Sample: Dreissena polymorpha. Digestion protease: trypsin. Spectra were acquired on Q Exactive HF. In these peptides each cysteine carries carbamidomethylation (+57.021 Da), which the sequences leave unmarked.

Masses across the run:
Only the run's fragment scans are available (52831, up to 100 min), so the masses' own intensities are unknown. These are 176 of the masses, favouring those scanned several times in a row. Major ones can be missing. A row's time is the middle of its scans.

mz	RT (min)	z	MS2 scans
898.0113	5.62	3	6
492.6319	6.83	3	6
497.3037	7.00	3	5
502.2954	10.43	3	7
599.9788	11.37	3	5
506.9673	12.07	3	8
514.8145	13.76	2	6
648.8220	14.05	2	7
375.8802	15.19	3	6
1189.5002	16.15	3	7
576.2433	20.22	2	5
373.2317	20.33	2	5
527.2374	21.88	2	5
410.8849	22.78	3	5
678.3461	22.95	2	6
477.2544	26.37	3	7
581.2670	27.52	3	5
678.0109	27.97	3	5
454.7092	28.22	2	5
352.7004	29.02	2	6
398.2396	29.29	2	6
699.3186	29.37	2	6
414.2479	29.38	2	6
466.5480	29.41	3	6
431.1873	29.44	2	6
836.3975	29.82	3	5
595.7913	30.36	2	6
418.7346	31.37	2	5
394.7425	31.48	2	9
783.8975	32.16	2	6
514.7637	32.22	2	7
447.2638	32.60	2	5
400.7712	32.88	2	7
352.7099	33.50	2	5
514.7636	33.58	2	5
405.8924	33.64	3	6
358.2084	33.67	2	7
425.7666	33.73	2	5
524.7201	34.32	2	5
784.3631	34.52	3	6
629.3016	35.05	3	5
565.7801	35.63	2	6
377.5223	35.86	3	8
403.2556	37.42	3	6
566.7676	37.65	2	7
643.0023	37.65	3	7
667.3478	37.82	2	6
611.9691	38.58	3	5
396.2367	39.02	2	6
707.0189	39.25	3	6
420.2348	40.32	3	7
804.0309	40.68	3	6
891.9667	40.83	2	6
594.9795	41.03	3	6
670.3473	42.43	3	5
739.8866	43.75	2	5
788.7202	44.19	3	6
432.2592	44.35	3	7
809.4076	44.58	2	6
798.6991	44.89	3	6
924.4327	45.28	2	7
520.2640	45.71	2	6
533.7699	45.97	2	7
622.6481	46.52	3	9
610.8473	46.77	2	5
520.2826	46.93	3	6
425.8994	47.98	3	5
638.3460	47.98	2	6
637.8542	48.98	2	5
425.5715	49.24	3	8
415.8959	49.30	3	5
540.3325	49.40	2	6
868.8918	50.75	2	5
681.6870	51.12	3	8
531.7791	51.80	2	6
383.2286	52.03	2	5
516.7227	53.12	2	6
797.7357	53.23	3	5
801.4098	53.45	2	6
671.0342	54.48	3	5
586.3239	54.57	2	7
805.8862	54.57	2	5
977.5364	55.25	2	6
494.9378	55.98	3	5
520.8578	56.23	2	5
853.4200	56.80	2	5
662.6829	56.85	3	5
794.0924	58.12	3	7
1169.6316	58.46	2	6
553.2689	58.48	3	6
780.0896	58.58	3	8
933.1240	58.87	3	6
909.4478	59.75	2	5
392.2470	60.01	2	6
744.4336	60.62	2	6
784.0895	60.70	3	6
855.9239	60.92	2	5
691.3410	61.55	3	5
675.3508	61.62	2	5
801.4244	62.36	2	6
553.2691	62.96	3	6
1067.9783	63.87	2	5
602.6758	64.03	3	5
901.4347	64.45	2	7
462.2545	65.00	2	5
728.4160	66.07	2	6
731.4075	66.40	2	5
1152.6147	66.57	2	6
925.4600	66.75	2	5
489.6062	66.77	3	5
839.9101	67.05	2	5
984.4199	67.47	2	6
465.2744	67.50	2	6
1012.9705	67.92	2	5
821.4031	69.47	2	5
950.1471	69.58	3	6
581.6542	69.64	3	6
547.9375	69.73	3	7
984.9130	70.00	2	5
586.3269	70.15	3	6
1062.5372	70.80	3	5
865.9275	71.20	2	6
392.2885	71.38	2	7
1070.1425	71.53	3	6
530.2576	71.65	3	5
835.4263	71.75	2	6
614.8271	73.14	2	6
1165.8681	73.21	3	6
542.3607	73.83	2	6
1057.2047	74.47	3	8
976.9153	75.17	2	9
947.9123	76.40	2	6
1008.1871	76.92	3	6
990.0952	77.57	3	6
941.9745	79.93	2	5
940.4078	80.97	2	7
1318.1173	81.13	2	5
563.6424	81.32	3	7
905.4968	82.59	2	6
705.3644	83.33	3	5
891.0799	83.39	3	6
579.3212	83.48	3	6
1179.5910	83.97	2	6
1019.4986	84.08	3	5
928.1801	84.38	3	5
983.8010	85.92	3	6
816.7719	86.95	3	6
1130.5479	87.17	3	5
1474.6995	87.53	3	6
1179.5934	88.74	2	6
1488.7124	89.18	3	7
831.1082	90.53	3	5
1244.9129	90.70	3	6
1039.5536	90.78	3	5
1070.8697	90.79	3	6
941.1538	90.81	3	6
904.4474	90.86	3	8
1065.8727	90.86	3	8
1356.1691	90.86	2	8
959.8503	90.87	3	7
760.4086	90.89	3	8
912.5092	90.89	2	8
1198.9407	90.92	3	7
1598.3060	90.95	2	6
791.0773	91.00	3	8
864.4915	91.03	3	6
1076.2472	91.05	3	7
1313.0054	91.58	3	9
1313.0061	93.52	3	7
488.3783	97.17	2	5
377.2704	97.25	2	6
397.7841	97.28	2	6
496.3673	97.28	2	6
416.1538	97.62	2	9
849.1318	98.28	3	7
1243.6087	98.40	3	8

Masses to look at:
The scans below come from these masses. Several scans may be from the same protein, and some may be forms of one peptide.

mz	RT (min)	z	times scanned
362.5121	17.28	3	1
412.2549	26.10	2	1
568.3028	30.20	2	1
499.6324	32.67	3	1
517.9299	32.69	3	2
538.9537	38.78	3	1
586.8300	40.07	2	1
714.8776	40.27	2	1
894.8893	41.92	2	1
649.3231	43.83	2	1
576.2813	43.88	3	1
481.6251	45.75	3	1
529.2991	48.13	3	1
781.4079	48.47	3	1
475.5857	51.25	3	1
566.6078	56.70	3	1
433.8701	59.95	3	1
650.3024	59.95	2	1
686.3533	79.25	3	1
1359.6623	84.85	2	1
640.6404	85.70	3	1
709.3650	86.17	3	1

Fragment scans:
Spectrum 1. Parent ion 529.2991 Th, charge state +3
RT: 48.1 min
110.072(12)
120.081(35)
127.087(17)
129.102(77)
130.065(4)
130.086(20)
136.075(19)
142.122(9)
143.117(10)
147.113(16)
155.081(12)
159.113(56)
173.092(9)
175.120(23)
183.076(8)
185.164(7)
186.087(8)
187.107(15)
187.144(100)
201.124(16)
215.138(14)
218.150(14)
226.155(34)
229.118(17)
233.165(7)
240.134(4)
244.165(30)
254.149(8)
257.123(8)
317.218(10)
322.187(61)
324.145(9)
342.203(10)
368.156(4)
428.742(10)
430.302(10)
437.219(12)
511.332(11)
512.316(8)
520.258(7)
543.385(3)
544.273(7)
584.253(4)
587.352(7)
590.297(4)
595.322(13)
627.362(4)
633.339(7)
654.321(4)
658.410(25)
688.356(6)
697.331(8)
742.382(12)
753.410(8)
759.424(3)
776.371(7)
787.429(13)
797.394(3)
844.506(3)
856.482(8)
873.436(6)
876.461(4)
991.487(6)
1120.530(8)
Best candidate: EAGQKVESVDLLVAK (0.99)
Protein: Electron transfer flavoprotein subunit beta (DPMN_075817, A0A9D3YIV6)
Matched peaks: 129.10 is y1-18 | 130.09 is y1-17 | 147.11 is y1 | 159.11 is y3^2 | 173.09 is a2 | 183.08 is b2-18 | 201.12 is y2-17 | 218.15 is y2 | 257.12 is int(AGQ) | 317.22 is y3 | 342.20 is int(DLL) | 368.16 is b4-18 | 430.30 is y4 | 543.39 is y5 | 595.32 is b6-18 | 658.41 is y6 | 844.51 is y8

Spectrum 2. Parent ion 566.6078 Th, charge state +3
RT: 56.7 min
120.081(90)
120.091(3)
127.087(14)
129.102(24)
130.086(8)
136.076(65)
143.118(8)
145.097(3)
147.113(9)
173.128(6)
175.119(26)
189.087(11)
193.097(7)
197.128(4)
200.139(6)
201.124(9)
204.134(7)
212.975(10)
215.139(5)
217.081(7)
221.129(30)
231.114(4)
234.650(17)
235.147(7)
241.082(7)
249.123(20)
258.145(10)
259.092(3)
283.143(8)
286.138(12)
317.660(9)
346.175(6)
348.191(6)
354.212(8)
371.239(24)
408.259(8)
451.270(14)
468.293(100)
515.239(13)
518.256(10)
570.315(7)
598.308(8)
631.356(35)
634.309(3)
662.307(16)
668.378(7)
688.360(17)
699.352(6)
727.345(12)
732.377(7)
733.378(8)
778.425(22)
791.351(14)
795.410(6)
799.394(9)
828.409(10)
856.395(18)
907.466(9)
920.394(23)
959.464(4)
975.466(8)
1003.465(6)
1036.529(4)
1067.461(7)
Best candidate: M[Oxidation]RGPGFEEFYPPVR (0.99)
Protein: RRM domain-containing protein (DPMN_042834, A0A9D4HZ43)
Matched peaks: 120.08 is Imm-F | 136.08 is Imm-Y | 175.12 is y1 | 197.13 is int(PV) | 234.65 is y4^2 | 241.08 is int(EE-18) | 259.09 is int(EE) | 354.21 is y3-17 | 371.24 is y3 | 451.27 is y4-17 | 468.29 is y4 | 515.24 is b5 | 598.31 is b6-64 | 631.36 is y5 | 634.31 is a6 | 662.31 is b6 | 778.43 is y6 | 791.35 is b7 | 856.40 is b8-64 | 907.47 is y7 | 920.39 is b8 | 1003.47 is b9-64 | 1067.46 is b9

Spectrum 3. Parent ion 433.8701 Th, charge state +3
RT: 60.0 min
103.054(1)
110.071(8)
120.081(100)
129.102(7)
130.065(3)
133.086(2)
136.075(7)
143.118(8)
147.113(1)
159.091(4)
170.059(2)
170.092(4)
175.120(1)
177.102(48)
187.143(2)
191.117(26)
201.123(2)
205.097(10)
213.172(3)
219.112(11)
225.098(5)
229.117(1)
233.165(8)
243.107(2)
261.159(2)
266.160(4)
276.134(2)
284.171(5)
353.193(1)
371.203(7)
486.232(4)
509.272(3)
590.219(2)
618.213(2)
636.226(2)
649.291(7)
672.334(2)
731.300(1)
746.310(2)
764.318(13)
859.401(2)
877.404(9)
Best candidate: GFAFLDYDSHK (0.99)
Protein: RRM domain-containing protein (DPMN_042834, A0A9D4HZ43)
Matched peaks: 110.07 is Imm-H | 120.08 is Imm-F | 129.10 is y1-18 | 136.08 is Imm-Y | 147.11 is y1 | 177.10 is a2 | 191.12 is int(FA-28) | 201.12 is int(LD-28) | 205.10 is b2 | 219.11 is int(FA) | 225.10 is int(SH) | 229.12 is int(LD) | 233.17 is int(FL-28) | 261.16 is int(FL) | 266.16 is y2-18 | 276.13 is b3 | 284.17 is y2 | 353.19 is y3-18 | 371.20 is y3 | 486.23 is y4 | 649.29 is y5 | 746.31 is y6-18 | 764.32 is y6 | 859.40 is y7-18 | 877.40 is y7

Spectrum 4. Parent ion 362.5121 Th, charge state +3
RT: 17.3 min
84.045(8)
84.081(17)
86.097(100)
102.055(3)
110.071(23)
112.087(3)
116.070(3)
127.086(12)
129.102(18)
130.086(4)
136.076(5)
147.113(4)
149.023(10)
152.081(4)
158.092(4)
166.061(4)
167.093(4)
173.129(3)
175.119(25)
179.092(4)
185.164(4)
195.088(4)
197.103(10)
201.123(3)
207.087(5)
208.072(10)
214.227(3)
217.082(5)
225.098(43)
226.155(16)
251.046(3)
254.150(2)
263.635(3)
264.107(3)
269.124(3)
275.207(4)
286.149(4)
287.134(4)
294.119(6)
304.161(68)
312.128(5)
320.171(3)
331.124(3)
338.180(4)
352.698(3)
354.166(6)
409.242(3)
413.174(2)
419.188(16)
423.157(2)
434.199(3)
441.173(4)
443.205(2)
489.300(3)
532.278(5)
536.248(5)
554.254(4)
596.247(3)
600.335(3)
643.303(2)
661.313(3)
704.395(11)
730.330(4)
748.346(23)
Best candidate: LSHSELDER (0.99)
Protein: RRM domain-containing protein (DPMN_042834, A0A9D4HZ43)
Matched peaks: 84.05 is Imm-E-18 | 86.10 is Imm-L/I | 102.06 is Imm-E | 110.07 is Imm-H | 112.09 is Imm-R-17 | 158.09 is y1-17 | 173.13 is a2 | 175.12 is y1 | 197.10 is int(SH-28) | 201.12 is b2 | 207.09 is int(SH-18) | 217.08 is int(SE) | 225.10 is int(SH) | 286.15 is y2-18 | 287.13 is y2-17 | 294.12 is int(SHS-18) | 304.16 is y2 | 312.13 is int(SHS) | 320.17 is b3-18 | 338.18 is b3 | 419.19 is y3 | 434.20 is y7-18^2 | 441.17 is int(SHSE) | 443.21 is y7^2 | 532.28 is y4 | 536.25 is b5-18 | 554.25 is b5 | 643.30 is y5-18 | 661.31 is y5 | 730.33 is y6-18 | 748.35 is y6

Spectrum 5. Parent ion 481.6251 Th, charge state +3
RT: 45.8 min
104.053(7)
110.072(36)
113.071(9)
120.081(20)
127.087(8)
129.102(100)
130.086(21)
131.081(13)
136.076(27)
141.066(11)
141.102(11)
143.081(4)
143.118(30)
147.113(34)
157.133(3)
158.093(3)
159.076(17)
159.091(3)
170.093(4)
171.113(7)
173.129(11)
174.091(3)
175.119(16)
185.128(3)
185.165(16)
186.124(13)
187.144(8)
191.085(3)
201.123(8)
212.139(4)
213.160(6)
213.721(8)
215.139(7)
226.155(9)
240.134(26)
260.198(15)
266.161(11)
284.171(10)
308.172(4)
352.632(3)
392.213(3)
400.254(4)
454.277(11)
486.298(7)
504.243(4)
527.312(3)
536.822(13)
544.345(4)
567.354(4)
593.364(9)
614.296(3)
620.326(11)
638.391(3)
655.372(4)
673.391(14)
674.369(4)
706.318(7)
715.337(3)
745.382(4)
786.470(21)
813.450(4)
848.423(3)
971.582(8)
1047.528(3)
Best candidate: GTVLTGKLEQGVIK (0.99)
Protein: Elongation factor Tu (DPMN_118685, A0A9D4GGW5)
Matched peaks: 129.10 is y1-18 | 130.09 is y1-17 | 131.08 is a2 | 141.07 is b2-18 | 147.11 is y1 | 159.08 is b2 | 240.13 is b3-18 | 260.20 is y2 | 400.25 is int(LTGK) | 486.30 is y9^2 | 536.82 is y10^2 | 544.35 is y5 | 593.36 is y11^2 | 655.37 is y6-18 | 673.39 is y6 | 786.47 is y7 | 971.58 is y9

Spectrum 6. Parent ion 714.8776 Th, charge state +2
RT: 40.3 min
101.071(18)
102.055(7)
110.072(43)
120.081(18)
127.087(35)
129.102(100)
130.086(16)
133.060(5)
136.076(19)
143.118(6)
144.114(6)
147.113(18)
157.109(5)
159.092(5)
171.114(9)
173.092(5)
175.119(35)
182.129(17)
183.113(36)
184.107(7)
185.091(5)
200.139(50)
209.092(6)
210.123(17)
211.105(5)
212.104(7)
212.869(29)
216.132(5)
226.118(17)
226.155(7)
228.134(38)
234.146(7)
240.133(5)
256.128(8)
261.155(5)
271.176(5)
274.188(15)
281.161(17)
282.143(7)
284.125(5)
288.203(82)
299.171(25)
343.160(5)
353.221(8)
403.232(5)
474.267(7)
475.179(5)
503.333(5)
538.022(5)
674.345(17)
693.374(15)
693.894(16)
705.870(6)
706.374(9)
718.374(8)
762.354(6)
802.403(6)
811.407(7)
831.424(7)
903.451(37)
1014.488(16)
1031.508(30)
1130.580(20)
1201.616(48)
Best candidate: QVAVQTQAEADLR (0.99)
Protein: BAR domain-containing protein (DPMN_151353, A0A9D4J782)
Matched peaks: 101.07 is a1 | 102.06 is Imm-E | 143.12 is int(VA-28) | 157.11 is y1-18 | 171.11 is int(VA) | 175.12 is y1 | 200.14 is a2 | 210.12 is b2-18 | 211.11 is b2-17 | 228.13 is b2 | 271.18 is a3 | 281.16 is b3-18 | 282.14 is b3-17 | 288.20 is y2 | 299.17 is b3 | 403.23 is y3 | 474.27 is y4 | 674.35 is y6 | 705.87 is precursor-18^2 | 706.37 is precursor-18^2 iso1 | 802.40 is y7 | 903.45 is y8 | 1014.49 is y9-17 | 1031.51 is y9 | 1130.58 is y10 | 1201.62 is y11

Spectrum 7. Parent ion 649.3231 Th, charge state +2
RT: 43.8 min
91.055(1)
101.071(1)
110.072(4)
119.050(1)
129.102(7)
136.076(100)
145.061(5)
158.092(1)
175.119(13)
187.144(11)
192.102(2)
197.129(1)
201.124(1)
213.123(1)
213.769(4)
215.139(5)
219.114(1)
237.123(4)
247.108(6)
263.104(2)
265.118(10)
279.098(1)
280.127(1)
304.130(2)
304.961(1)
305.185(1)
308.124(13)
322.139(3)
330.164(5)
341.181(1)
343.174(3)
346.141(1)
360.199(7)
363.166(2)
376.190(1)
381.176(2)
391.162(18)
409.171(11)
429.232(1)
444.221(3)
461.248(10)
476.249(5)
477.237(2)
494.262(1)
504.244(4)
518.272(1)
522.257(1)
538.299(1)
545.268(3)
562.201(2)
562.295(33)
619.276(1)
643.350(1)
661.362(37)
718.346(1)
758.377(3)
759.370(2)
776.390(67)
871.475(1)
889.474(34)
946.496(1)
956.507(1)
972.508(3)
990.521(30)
Best candidate: SGYTLDVTTGQR (0.99)
Protein: RRM domain-containing protein (DPMN_042834, A0A9D4HZ43)
Matched peaks: 101.07 is Imm-Q | 136.08 is Imm-Y | 145.06 is b2 | 158.09 is y1-17 | 175.12 is y1 | 187.14 is int(TL-28) | 197.13 is int(TL-18) | 201.12 is int(VT) | 215.14 is int(TL) | 237.12 is int(YT-28) | 247.11 is int(YT-18) | 265.12 is int(YT) | 280.13 is a3 | 304.13 is int(GYT-18) | 308.12 is b3 | 322.14 is int(GYT) | 330.16 is int(TLD) | 343.17 is y3-17 | 360.20 is y3 | 381.18 is a4 | 391.16 is b4-18 | 409.17 is b4 | 429.23 is int(TLDV) | 444.22 is y4-17 | 461.25 is y4 | 494.26 is a5 | 504.24 is b5-18 | 522.26 is b5 | 545.27 is y5-17 | 562.30 is y5 | 619.28 is b6-18 | 643.35 is y6-18 | 661.36 is y6 | 718.35 is b7-18 | 758.38 is y7-18 | 759.37 is y7-17 | 776.39 is y7 | 889.47 is y8 | 972.51 is y9-18 | 990.52 is y9

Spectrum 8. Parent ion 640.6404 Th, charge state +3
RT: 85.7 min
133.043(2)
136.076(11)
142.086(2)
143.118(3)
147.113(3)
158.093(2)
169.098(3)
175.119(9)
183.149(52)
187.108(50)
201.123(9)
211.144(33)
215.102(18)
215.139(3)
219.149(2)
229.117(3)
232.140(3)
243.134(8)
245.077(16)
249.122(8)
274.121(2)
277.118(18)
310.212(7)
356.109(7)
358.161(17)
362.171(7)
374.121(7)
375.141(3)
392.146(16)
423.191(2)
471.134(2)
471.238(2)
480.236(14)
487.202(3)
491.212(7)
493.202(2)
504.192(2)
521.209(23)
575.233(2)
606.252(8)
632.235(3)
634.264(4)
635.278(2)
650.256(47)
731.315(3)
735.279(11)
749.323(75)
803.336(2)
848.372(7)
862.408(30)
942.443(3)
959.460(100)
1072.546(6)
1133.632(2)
Best candidate: DVFEDELIPLVEECGR (0.99)
Protein: RRM domain-containing protein (DPMN_042834, A0A9D4HZ43)
Matched peaks: 133.04 is Imm-C(cam) | 158.09 is y1-17 | 175.12 is y1 | 183.15 is int(IP-28) | 187.11 is a2 | 201.12 is int(VE-28) | 211.14 is int(IP) | 215.10 is b2 | 215.14 is int(EL-28) | 229.12 is int(VE) | 232.14 is y2 | 243.13 is int(EL) | 245.08 is int(ED) | 249.12 is int(FE-28) | 277.12 is int(FE) | 310.21 is int(PLV) | 356.11 is int(EDE-18) | 358.16 is int(DEL) | 362.17 is b3 | 374.12 is int(EDE) | 375.14 is y3-17 | 392.15 is int(FED) | 423.19 is y7-17^2 | 480.24 is y8^2 | 487.20 is int(EDEL) | 491.21 is b4 | 504.19 is y4-17 | 521.21 is y4 | 650.26 is y5 | 731.32 is y6-18 | 735.28 is b6 | 749.32 is y6 | 848.37 is b7 | 862.41 is y7 | 942.44 is y8-17 | 959.46 is y8 | 1072.55 is y9

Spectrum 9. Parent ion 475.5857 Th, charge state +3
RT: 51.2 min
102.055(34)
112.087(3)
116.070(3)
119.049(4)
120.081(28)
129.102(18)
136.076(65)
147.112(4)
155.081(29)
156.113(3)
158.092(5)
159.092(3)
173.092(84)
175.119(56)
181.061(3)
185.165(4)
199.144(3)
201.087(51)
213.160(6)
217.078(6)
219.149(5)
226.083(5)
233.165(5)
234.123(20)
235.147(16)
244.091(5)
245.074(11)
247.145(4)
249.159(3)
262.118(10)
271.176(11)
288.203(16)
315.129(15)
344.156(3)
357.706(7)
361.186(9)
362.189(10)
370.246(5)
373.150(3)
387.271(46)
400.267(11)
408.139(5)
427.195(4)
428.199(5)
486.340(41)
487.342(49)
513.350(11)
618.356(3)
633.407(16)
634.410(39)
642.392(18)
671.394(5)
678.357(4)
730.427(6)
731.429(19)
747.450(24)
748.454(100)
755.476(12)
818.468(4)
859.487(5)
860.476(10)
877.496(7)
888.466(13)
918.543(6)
Best candidate: YVDEYLELPKR (0.99)
Protein: Elongation factor Tu (DPMN_118685, A0A9D4GGW5)
Matched peaks: 102.06 is Imm-E | 112.09 is Imm-R-17 | 136.08 is Imm-Y | 158.09 is y1-17 | 175.12 is y1 | 235.15 is a2 | 400.27 is y3 | 513.35 is y4 | 642.39 is y5 | 755.48 is y6 | 918.54 is y7
Another precursor seems to contribute: AENFVVLR/2 at m/z 474.27, with 201.09 is b2 | 288.20 is y2 | 315.13 is b3 | 387.27 is y3 | 486.34 is y4 | 633.41 is y5 | 747.45 is y6

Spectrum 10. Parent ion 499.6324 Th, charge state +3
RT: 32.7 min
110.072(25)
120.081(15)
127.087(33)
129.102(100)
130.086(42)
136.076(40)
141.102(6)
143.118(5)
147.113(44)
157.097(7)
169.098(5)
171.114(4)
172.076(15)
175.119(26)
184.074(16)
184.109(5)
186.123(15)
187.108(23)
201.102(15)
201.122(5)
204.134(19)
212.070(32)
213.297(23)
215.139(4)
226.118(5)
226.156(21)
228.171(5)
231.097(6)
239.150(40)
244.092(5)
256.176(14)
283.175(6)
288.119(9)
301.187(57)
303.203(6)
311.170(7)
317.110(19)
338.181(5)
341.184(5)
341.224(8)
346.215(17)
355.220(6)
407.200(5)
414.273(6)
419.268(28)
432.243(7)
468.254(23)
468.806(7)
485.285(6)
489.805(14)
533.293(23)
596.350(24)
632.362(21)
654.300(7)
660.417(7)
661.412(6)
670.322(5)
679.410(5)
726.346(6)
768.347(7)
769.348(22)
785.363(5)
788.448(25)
Best candidate: VRPDKLGVVTEGVK (0.99)
Protein: Electron transfer flavoprotein subunit beta (DPMN_075817, A0A9D3YIV6)
Matched peaks: 129.10 is y1-18 | 130.09 is y1-17 | 147.11 is y1 | 226.12 is b4-17^2 | 228.17 is y2-18 | 239.15 is b2-17 | 256.18 is b2 | 288.12 is int(TEG) | 303.20 is y3 | 341.18 is int(PDK) | 346.22 is b6-18^2 | 355.22 is b6^2 | 432.24 is y4 | 468.25 is b4 | 533.29 is y5 | 596.35 is b5 | 632.36 is y6 | 788.45 is y8

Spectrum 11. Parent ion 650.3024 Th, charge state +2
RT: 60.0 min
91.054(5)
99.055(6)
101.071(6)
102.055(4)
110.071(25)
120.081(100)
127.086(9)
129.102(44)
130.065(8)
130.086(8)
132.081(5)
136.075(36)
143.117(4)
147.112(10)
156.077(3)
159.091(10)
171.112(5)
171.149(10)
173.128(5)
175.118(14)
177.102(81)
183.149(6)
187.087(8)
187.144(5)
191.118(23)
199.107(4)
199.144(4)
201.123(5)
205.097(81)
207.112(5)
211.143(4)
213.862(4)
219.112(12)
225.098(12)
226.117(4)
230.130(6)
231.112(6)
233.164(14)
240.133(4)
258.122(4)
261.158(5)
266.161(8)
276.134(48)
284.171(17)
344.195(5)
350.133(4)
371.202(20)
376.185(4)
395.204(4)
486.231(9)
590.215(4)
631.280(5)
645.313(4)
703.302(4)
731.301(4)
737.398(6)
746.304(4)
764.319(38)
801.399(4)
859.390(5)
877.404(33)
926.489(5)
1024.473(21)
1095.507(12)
The same neutral mass as scan 3, in a different charge state and at about the same time. The peaks in common include that scan's b2, b3, y1, y2, y3, y4, y6 and y7.
Best candidate: GFAFLDYDSHK (0.99)
Protein: RRM domain-containing protein (DPMN_042834, A0A9D4HZ43)
Matched peaks: 110.07 is Imm-H | 120.08 is Imm-F | 129.10 is y1-18 | 130.09 is y1-17 | 136.08 is Imm-Y | 147.11 is y1 | 177.10 is a2 | 187.09 is b2-18 | 191.12 is int(FA-28) | 205.10 is b2 | 219.11 is int(FA) | 225.10 is int(SH) | 233.16 is int(FL-28) | 258.12 is b3-18 | 261.16 is int(FL) | 266.16 is y2-18 | 276.13 is b3 | 284.17 is y2 | 371.20 is y3 | 376.19 is int(FLD) | 486.23 is y4 | 631.28 is y5-18 | 746.30 is y6-18 | 764.32 is y6 | 859.39 is y7-18 | 877.40 is y7 | 1024.47 is y8 | 1095.51 is y9

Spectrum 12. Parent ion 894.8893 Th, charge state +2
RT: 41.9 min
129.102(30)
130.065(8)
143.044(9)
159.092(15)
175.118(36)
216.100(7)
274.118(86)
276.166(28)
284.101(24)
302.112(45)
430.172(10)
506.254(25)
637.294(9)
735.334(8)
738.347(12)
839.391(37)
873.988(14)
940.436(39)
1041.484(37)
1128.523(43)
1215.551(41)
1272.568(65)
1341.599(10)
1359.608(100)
Best candidate: DWQSGSSTTTTMTETR (0.99)
Protein: MARVEL domain-containing protein (DPMN_070540, A0A9D3Z5A5)
Matched peaks: 159.09 is Imm-W | 175.12 is y1 | 274.12 is a2 | 276.17 is y2 | 284.10 is b2-18 | 302.11 is b2 | 430.17 is b3 | 506.25 is y4 | 637.29 is y5 | 735.33 is y14-18^2 | 738.35 is y6 | 839.39 is y7 | 940.44 is y8 | 1041.48 is y9 | 1128.52 is y10 | 1215.55 is y11 | 1272.57 is y12 | 1341.60 is y13-18 | 1359.61 is y13

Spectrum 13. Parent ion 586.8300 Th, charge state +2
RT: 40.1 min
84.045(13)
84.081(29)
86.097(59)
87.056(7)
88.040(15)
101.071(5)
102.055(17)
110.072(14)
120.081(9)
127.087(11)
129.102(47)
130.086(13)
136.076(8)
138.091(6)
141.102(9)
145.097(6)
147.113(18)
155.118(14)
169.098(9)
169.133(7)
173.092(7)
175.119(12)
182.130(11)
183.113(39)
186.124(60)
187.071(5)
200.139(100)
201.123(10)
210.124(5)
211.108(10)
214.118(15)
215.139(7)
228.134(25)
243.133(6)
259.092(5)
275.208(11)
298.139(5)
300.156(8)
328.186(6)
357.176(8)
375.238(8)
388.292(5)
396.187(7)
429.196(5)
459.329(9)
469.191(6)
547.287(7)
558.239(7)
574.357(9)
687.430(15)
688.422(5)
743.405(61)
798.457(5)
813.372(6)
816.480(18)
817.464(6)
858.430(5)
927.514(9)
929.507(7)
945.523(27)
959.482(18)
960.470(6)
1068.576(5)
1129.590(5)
Best candidate: NLEEIDALKK (0.99)
Protein: Elongation factor Tu (DPMN_118685, A0A9D4GGW5)
Matched peaks: 84.05 is Imm-E-18 | 84.08 is Imm-K-17 | 86.10 is Imm-L/I | 87.06 is a1 | 88.04 is Imm-D | 102.06 is Imm-E | 129.10 is y1-18 | 130.09 is y1-17 | 147.11 is y1 | 200.14 is a2 | 210.12 is b2-18 | 211.11 is b2-17 | 228.13 is b2 | 275.21 is y2 | 300.16 is int(IDA) | 357.18 is b3 | 388.29 is y3 | 429.20 is int(EIDA) | 459.33 is y4 | 469.19 is b4-17 | 574.36 is y5 | 687.43 is y6 | 816.48 is y7 | 927.51 is y8-18 | 945.52 is y8

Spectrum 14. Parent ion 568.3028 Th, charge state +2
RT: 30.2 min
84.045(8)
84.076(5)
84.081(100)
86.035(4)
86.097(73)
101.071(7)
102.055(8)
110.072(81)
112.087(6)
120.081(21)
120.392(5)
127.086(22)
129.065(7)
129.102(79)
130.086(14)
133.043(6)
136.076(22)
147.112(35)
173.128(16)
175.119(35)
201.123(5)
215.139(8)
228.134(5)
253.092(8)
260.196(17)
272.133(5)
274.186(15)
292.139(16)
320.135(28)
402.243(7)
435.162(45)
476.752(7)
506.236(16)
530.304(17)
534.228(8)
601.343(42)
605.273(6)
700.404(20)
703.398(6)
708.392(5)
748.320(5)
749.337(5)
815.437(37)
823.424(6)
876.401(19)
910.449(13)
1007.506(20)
Best candidate: KPSDYGVEIK (0.99)
Protein: Electron transfer flavoprotein subunit beta (DPMN_075817, A0A9D3YIV6)
Matched peaks: 84.05 is Imm-E-18 | 84.08 is Imm-K-17 | 86.10 is Imm-L/I | 102.06 is Imm-E | 129.10 is y1-18 | 130.09 is y1-17 | 136.08 is Imm-Y | 147.11 is y1 | 260.20 is y2 | 708.39 is y6 | 823.42 is y7 | 876.40 is b8 | 910.45 is y8 | 1007.51 is y9

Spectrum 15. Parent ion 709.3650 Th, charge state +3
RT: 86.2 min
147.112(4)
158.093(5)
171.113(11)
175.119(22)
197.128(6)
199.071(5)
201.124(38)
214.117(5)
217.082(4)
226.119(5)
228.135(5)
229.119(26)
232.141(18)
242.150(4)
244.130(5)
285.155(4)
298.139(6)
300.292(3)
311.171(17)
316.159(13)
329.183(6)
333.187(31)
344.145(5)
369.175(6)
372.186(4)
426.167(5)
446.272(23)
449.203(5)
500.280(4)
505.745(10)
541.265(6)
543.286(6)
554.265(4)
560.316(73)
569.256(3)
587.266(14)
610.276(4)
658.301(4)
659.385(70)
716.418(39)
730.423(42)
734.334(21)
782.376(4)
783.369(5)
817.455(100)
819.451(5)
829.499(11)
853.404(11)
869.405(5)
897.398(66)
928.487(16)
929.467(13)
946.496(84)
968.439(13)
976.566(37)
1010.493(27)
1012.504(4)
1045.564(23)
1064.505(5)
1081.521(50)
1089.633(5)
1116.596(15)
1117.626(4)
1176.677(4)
Best candidate: DLDKDFYLAVESAVNITGR (0.99)
Protein: Elongation factor Tu (DPMN_118685, A0A9D4GGW5)
Matched peaks: 158.09 is y1-17 | 171.11 is int(AV) | 175.12 is y1 | 199.07 is int(ES-18) | 201.12 is a2 | 214.12 is int(VN) | 217.08 is int(ES) | 228.14 is int(NI) | 229.12 is b2 | 232.14 is y2 | 244.13 is int(DK) | 285.16 is int(AVN) | 311.17 is int(NIT-18) | 316.16 is y3-17 | 329.18 is int(NIT) | 333.19 is y3 | 344.15 is b3 | 372.19 is int(SAVN) | 426.17 is int(DFY) | 446.27 is y4 | 449.20 is b7^2 | 505.75 is b8^2 | 541.27 is b9^2 | 543.29 is y5-17 | 554.27 is int(KDFY) | 560.32 is y5 | 569.26 is b5-18 | 587.27 is b5 | 659.39 is y6 | 730.42 is y7 | 734.33 is b6 | 817.46 is y8 | 869.41 is a7 | 897.40 is b7 | 928.49 is y9-18 | 929.47 is y9-17 | 946.50 is y9 | 1045.56 is y10 | 1081.52 is b9 | 1116.60 is y11

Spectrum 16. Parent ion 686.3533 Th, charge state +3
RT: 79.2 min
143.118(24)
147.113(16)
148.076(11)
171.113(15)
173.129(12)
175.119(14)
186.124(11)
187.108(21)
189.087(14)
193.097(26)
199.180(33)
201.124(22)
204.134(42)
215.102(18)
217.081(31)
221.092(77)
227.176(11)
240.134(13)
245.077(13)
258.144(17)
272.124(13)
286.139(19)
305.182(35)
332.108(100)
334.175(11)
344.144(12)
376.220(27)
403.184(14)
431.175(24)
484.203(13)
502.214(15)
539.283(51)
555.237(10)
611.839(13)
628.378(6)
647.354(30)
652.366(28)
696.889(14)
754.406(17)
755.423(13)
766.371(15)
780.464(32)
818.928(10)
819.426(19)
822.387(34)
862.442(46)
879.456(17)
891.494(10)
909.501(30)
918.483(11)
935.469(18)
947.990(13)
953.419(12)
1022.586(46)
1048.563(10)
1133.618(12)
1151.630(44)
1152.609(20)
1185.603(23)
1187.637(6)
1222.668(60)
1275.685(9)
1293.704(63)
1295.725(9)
Best candidate: YGISEDVAAELEKIYATGK (0.99)
Protein: RRM domain-containing protein (DPMN_042834, A0A9D4HZ43)
Matched peaks: 143.12 is int(GI-28) | 147.11 is y1 | 171.11 is int(GI) | 173.13 is int(IS-28) | 186.12 is y2-18 | 187.11 is y2-17 | 189.09 is int(SE-28) | 193.10 is a2 | 201.12 is int(IS) | 204.13 is y2 | 215.10 is int(DV) | 217.08 is int(SE) | 221.09 is b2 | 240.13 is int(EK-18) | 245.08 is int(ED) | 258.14 is int(EK) | 272.12 is int(AAE) | 286.14 is int(DVA) | 305.18 is y3 | 332.11 is int(SED) | 334.18 is b3 | 344.14 is int(EDV) | 376.22 is y4 | 431.18 is int(SEDV) | 539.28 is y5 | 611.84 is y11^2 | 647.35 is y12^2 | 652.37 is y6 | 696.89 is y13^2 | 754.41 is y14^2 | 780.46 is y7 | 818.93 is y15^2 | 819.43 is y15^2 iso1 | 862.44 is y16^2 | 891.49 is y8-18 | 909.50 is y8 | 1022.59 is y9 | 1133.62 is y10-18 | 1151.63 is y10 | 1222.67 is y11 | 1275.69 is y12-18 | 1293.70 is y12

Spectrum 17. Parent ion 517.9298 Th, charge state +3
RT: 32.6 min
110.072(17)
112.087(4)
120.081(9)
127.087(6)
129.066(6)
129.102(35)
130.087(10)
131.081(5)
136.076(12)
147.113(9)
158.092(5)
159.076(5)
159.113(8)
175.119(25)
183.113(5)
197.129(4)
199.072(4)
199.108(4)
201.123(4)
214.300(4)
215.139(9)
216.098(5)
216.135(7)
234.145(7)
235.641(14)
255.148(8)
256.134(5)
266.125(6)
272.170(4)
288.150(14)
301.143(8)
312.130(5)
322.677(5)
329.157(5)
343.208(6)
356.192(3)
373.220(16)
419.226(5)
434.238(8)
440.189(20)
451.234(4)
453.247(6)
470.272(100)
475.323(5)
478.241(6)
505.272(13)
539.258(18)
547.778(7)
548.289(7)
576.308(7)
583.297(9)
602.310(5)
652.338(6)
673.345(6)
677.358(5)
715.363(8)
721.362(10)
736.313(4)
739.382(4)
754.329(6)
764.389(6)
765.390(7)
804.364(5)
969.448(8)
Best candidate: SSHQVLSVEDPPTR (0.99)
Protein: Electron transfer flavoprotein subunit beta (DPMN_075817, A0A9D3YIV6)
Matched peaks: 110.07 is Imm-H | 112.09 is Imm-R-17 | 158.09 is y1-17 | 175.12 is y1 | 183.11 is int(LS-18) | 199.11 is int(PT) | 201.12 is int(LS) | 235.64 is y4^2 | 266.13 is int(HQ) | 312.13 is b3 | 356.19 is y3-17 | 373.22 is y3 | 440.19 is b4 | 453.25 is y4-17 | 470.27 is y4 | 539.26 is b5 | 548.29 is y10-17^2 | 652.34 is b6 | 721.36 is b7-18 | 739.38 is b7

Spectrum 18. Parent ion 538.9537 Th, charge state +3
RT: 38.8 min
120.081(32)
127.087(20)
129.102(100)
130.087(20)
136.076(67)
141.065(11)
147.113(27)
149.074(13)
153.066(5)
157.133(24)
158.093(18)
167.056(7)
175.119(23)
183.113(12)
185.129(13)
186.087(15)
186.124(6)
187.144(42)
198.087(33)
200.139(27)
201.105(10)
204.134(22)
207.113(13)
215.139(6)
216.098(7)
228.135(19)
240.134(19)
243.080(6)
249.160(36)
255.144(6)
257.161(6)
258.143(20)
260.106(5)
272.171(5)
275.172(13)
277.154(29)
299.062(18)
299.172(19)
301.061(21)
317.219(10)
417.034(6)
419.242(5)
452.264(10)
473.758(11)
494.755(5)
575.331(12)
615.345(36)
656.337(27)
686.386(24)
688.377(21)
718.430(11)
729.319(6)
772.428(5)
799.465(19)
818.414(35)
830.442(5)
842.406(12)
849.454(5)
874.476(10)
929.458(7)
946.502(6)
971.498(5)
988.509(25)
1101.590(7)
Best candidate: GSALNALNGENEKLGK (0.90)
Protein: Elongation factor Tu (DPMN_118685, A0A9D4GGW5)
Matched peaks: 129.10 is y1-18 | 130.09 is y1-17 | 147.11 is y1 | 186.12 is y2-18 | 198.09 is b3-18 | 204.13 is y2 | 216.10 is b3 | 317.22 is y3 | 494.76 is y9^2 | 988.51 is y9 | 1101.59 is y10

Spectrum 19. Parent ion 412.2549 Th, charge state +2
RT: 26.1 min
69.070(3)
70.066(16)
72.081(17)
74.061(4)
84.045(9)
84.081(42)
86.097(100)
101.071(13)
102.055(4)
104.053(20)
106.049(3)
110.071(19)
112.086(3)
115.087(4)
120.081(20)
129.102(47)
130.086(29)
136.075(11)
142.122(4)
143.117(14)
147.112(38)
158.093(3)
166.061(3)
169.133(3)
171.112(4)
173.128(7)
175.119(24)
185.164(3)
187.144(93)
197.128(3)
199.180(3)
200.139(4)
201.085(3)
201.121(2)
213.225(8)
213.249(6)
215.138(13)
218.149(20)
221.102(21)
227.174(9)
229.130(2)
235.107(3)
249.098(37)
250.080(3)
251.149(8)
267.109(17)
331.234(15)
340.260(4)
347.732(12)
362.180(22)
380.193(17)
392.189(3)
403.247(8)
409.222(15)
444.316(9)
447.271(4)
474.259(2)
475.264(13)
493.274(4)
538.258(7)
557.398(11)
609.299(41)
Best candidate: EHLILAK (0.99)
Protein: Elongation factor Tu (DPMN_118685, A0A9D4GGW5)
Matched peaks: 84.05 is Imm-E-18 | 84.08 is Imm-K-17 | 86.10 is Imm-L/I | 102.06 is a1 | 110.07 is Imm-H | 129.10 is y1-18 | 130.09 is y1-17 | 147.11 is y1 | 199.18 is int(LI-28) | 200.14 is y2-18 | 201.12 is y2-17 | 218.15 is y2 | 227.17 is int(LI) | 249.10 is b2-18 | 251.15 is int(HL) | 267.11 is b2 | 331.23 is y3 | 340.26 is int(LIL) | 347.73 is y6^2 | 362.18 is b3-18 | 380.19 is b3 | 403.25 is precursor-18^2 | 444.32 is y4 | 475.26 is b4-18 | 493.27 is b4 | 557.40 is y5

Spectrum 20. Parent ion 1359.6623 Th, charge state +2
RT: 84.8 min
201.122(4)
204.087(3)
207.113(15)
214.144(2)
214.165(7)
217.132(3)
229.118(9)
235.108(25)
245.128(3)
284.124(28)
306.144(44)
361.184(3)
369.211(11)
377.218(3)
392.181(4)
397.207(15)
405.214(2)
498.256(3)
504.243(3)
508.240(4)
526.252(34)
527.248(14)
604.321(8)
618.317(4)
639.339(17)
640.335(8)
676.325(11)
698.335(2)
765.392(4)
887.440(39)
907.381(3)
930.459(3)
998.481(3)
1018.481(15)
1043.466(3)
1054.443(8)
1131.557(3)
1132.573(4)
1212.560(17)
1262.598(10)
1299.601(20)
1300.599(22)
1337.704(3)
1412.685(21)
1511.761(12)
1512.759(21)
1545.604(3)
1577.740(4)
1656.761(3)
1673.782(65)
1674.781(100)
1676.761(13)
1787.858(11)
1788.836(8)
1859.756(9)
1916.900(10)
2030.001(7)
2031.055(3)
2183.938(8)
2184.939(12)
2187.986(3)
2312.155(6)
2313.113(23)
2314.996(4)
Best candidate: SFAVPADIEIPN[Deamidated]AEMIMPGENAIMR picked at isotope +1 (0.90)
Protein: Elongation factor Tu (DPMN_118685, A0A9D4GGW5)
Matched peaks: 201.12 is int(DI-28) | 207.11 is a2 | 229.12 is int(DI) | 235.11 is b2 | 284.12 is int(PAD) | 306.14 is b3 | 377.22 is a4 | 397.21 is int(PADI) | 405.21 is b4 | 526.25 is int(PADIE) | 604.32 is y5 | 639.34 is int(PADIEI) | 887.44 is y8 | 930.46 is b9 | 1018.48 is y9 | 1131.56 is y10 | 1262.60 is y11 | 1577.74 is y14 | 1656.76 is y15-18 | 1674.78 is y15 | 1787.86 is y16 | 1916.90 is y17 | 2030.00 is y18 | 2313.11 is y21

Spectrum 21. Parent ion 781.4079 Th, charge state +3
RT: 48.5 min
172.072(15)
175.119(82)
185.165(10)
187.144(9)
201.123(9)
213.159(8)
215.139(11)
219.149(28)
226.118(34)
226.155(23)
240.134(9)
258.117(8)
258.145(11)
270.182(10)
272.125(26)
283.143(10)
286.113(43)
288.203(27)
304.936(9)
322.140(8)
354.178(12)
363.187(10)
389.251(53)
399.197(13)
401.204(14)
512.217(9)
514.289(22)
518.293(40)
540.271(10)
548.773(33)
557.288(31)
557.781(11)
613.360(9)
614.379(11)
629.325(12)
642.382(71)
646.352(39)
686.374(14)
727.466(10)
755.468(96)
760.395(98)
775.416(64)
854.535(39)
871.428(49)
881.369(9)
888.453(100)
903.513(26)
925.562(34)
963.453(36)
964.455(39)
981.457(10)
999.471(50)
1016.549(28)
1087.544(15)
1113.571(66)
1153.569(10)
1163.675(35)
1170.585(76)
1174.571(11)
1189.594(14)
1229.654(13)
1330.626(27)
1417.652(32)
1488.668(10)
Best candidate: KLASEIIVASCGPQQNQETLR (0.99)
Protein: Electron transfer flavoprotein subunit beta (DPMN_075817, A0A9D3YIV6)
Matched peaks: 175.12 is y1 | 185.17 is int(IV-28) | 187.14 is int(TL-28) | 213.16 is int(IV) | 215.14 is int(TL) | 226.12 is int(PQ) | 240.13 is int(VAS-18) | 258.15 is int(VAS) | 283.14 is int(GPQ) | 288.20 is y2 | 354.18 is int(PQQ) | 389.25 is y3 | 401.20 is int(LASE) | 518.29 is y4 | 548.77 is y9-17^2 | 557.29 is y9^2 | 629.33 is y5-17 | 642.38 is b6 | 646.35 is y5 | 727.47 is a7 | 755.47 is b7 | 760.40 is y6 | 854.54 is b8 | 871.43 is y7-17 | 888.45 is y7 | 1113.57 is y9 | 1153.57 is y10-17 | 1170.59 is y10 | 1229.65 is b12 | 1330.63 is y11 | 1417.65 is y12
Another precursor seems to contribute: NGNLFLKPTLTSEK/2 at m/z 781.43, with 172.07 is b2 | 286.11 is b3 | 363.19 is y3 | 399.20 is b4 | 775.42 is y7 | 903.51 is y8

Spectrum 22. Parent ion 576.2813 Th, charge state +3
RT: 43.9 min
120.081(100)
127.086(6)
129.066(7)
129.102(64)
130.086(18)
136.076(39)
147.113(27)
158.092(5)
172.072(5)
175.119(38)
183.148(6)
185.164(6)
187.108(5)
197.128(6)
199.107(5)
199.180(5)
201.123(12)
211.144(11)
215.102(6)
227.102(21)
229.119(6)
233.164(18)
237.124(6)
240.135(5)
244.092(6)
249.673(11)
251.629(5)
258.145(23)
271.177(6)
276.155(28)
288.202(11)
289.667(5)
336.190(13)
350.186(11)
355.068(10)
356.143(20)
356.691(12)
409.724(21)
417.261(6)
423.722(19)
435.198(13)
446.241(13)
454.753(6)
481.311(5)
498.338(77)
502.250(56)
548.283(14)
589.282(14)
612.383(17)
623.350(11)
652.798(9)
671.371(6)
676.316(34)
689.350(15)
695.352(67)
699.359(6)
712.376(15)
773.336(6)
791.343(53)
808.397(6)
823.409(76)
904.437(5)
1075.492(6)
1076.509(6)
Best candidate: FLRYDQIDSSPEEK (0.99)
Protein: Elongation factor Tu (DPMN_118685, A0A9D4GGW5)
Matched peaks: 120.08 is Imm-F | 129.10 is y1-18 | 130.09 is y1-17 | 136.08 is Imm-Y | 147.11 is y1 | 199.11 is int(PE-28) | 201.12 is int(ID-28) | 227.10 is int(PE) | 229.12 is int(ID) | 233.16 is a2 | 244.09 is int(DQ) | 251.63 is y4^2 | 258.15 is y2-18 | 276.16 is y2 | 356.14 is int(PEE) | 417.26 is b3 | 435.20 is int(RYD) | 502.25 is y4 | 548.28 is int(LRYD) | 589.28 is y5 | 676.32 is y6 | 695.35 is b5 | 773.34 is y7-18 | 791.34 is y7 | 823.41 is b6

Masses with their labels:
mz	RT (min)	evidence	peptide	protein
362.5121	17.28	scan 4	LSHSELDER	RRM domain-containing protein (A0A9D4HZ43)
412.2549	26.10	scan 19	EHLILAK	Elongation factor Tu (A0A9D4GGW5)
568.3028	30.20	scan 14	KPSDYGVEIK	Electron transfer flavoprotein subunit beta (A0A9D3YIV6)
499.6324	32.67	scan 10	VRPDKLGVVTEGVK	Electron transfer flavoprotein subunit beta (A0A9D3YIV6)
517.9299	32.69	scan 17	SSHQVLSVEDPPTR	Electron transfer flavoprotein subunit beta (A0A9D3YIV6)
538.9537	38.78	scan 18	GSALNALNGENEKLGK	Elongation factor Tu (A0A9D4GGW5)
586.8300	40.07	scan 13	NLEEIDALKK	Elongation factor Tu (A0A9D4GGW5)
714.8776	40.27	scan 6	QVAVQTQAEADLR	BAR domain-containing protein (A0A9D4J782)
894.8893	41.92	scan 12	DWQSGSSTTTTMTETR	MARVEL domain-containing protein (A0A9D3Z5A5)
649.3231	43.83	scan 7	SGYTLDVTTGQR	RRM domain-containing protein (A0A9D4HZ43)
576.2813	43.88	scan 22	FLRYDQIDSSPEEK	Elongation factor Tu (A0A9D4GGW5)
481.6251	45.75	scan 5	GTVLTGKLEQGVIK	Elongation factor Tu (A0A9D4GGW5)
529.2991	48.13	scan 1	EAGQKVESVDLLVAK	Electron transfer flavoprotein subunit beta (A0A9D3YIV6)
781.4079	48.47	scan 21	KLASEIIVASCGPQQNQETLR	Electron transfer flavoprotein subunit beta (A0A9D3YIV6)
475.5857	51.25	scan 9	YVDEYLELPKR	Elongation factor Tu (A0A9D4GGW5)
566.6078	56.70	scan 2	M[Oxidation]RGPGFEEFYPPVR	RRM domain-containing protein (A0A9D4HZ43)
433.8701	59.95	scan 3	GFAFLDYDSHK	RRM domain-containing protein (A0A9D4HZ43)
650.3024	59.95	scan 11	GFAFLDYDSHK	RRM domain-containing protein (A0A9D4HZ43)
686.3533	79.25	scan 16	YGISEDVAAELEKIYATGK	RRM domain-containing protein (A0A9D4HZ43)
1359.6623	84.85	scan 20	SFAVPADIEIPN[Deamidated]AEMIMPGENAIMR picked at isotope +1	Elongation factor Tu (A0A9D4GGW5)
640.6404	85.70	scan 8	DVFEDELIPLVEECGR	RRM domain-containing protein (A0A9D4HZ43)
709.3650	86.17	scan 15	DLDKDFYLAVESAVNITGR	Elongation factor Tu (A0A9D4GGW5)

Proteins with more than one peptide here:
- Scans 1, 10, 14, 17 and 21: 5 peptides of Electron transfer flavoprotein subunit beta (DPMN_075817, A0A9D3YIV6). These scans cover residues 22-35, 56-76 and 210-248 of its 257 residues.
- Scans 2, 3, 4, 7, 8, 11 and 16: 6 peptides of RRM domain-containing protein (DPMN_042834, A0A9D4HZ43). These scans cover residues 32-59, 129-140, 169-184, 285-295 and 422-435 of its 636 residues.
- Scans 5, 9, 13, 15, 18, 19, 20 and 22: 8 peptides of Elongation factor Tu (DPMN_118685, A0A9D4GGW5). These scans cover residues 89-102, 163-169, 217-232, 241-284, 381-405 and 442-451 of its 465 residues.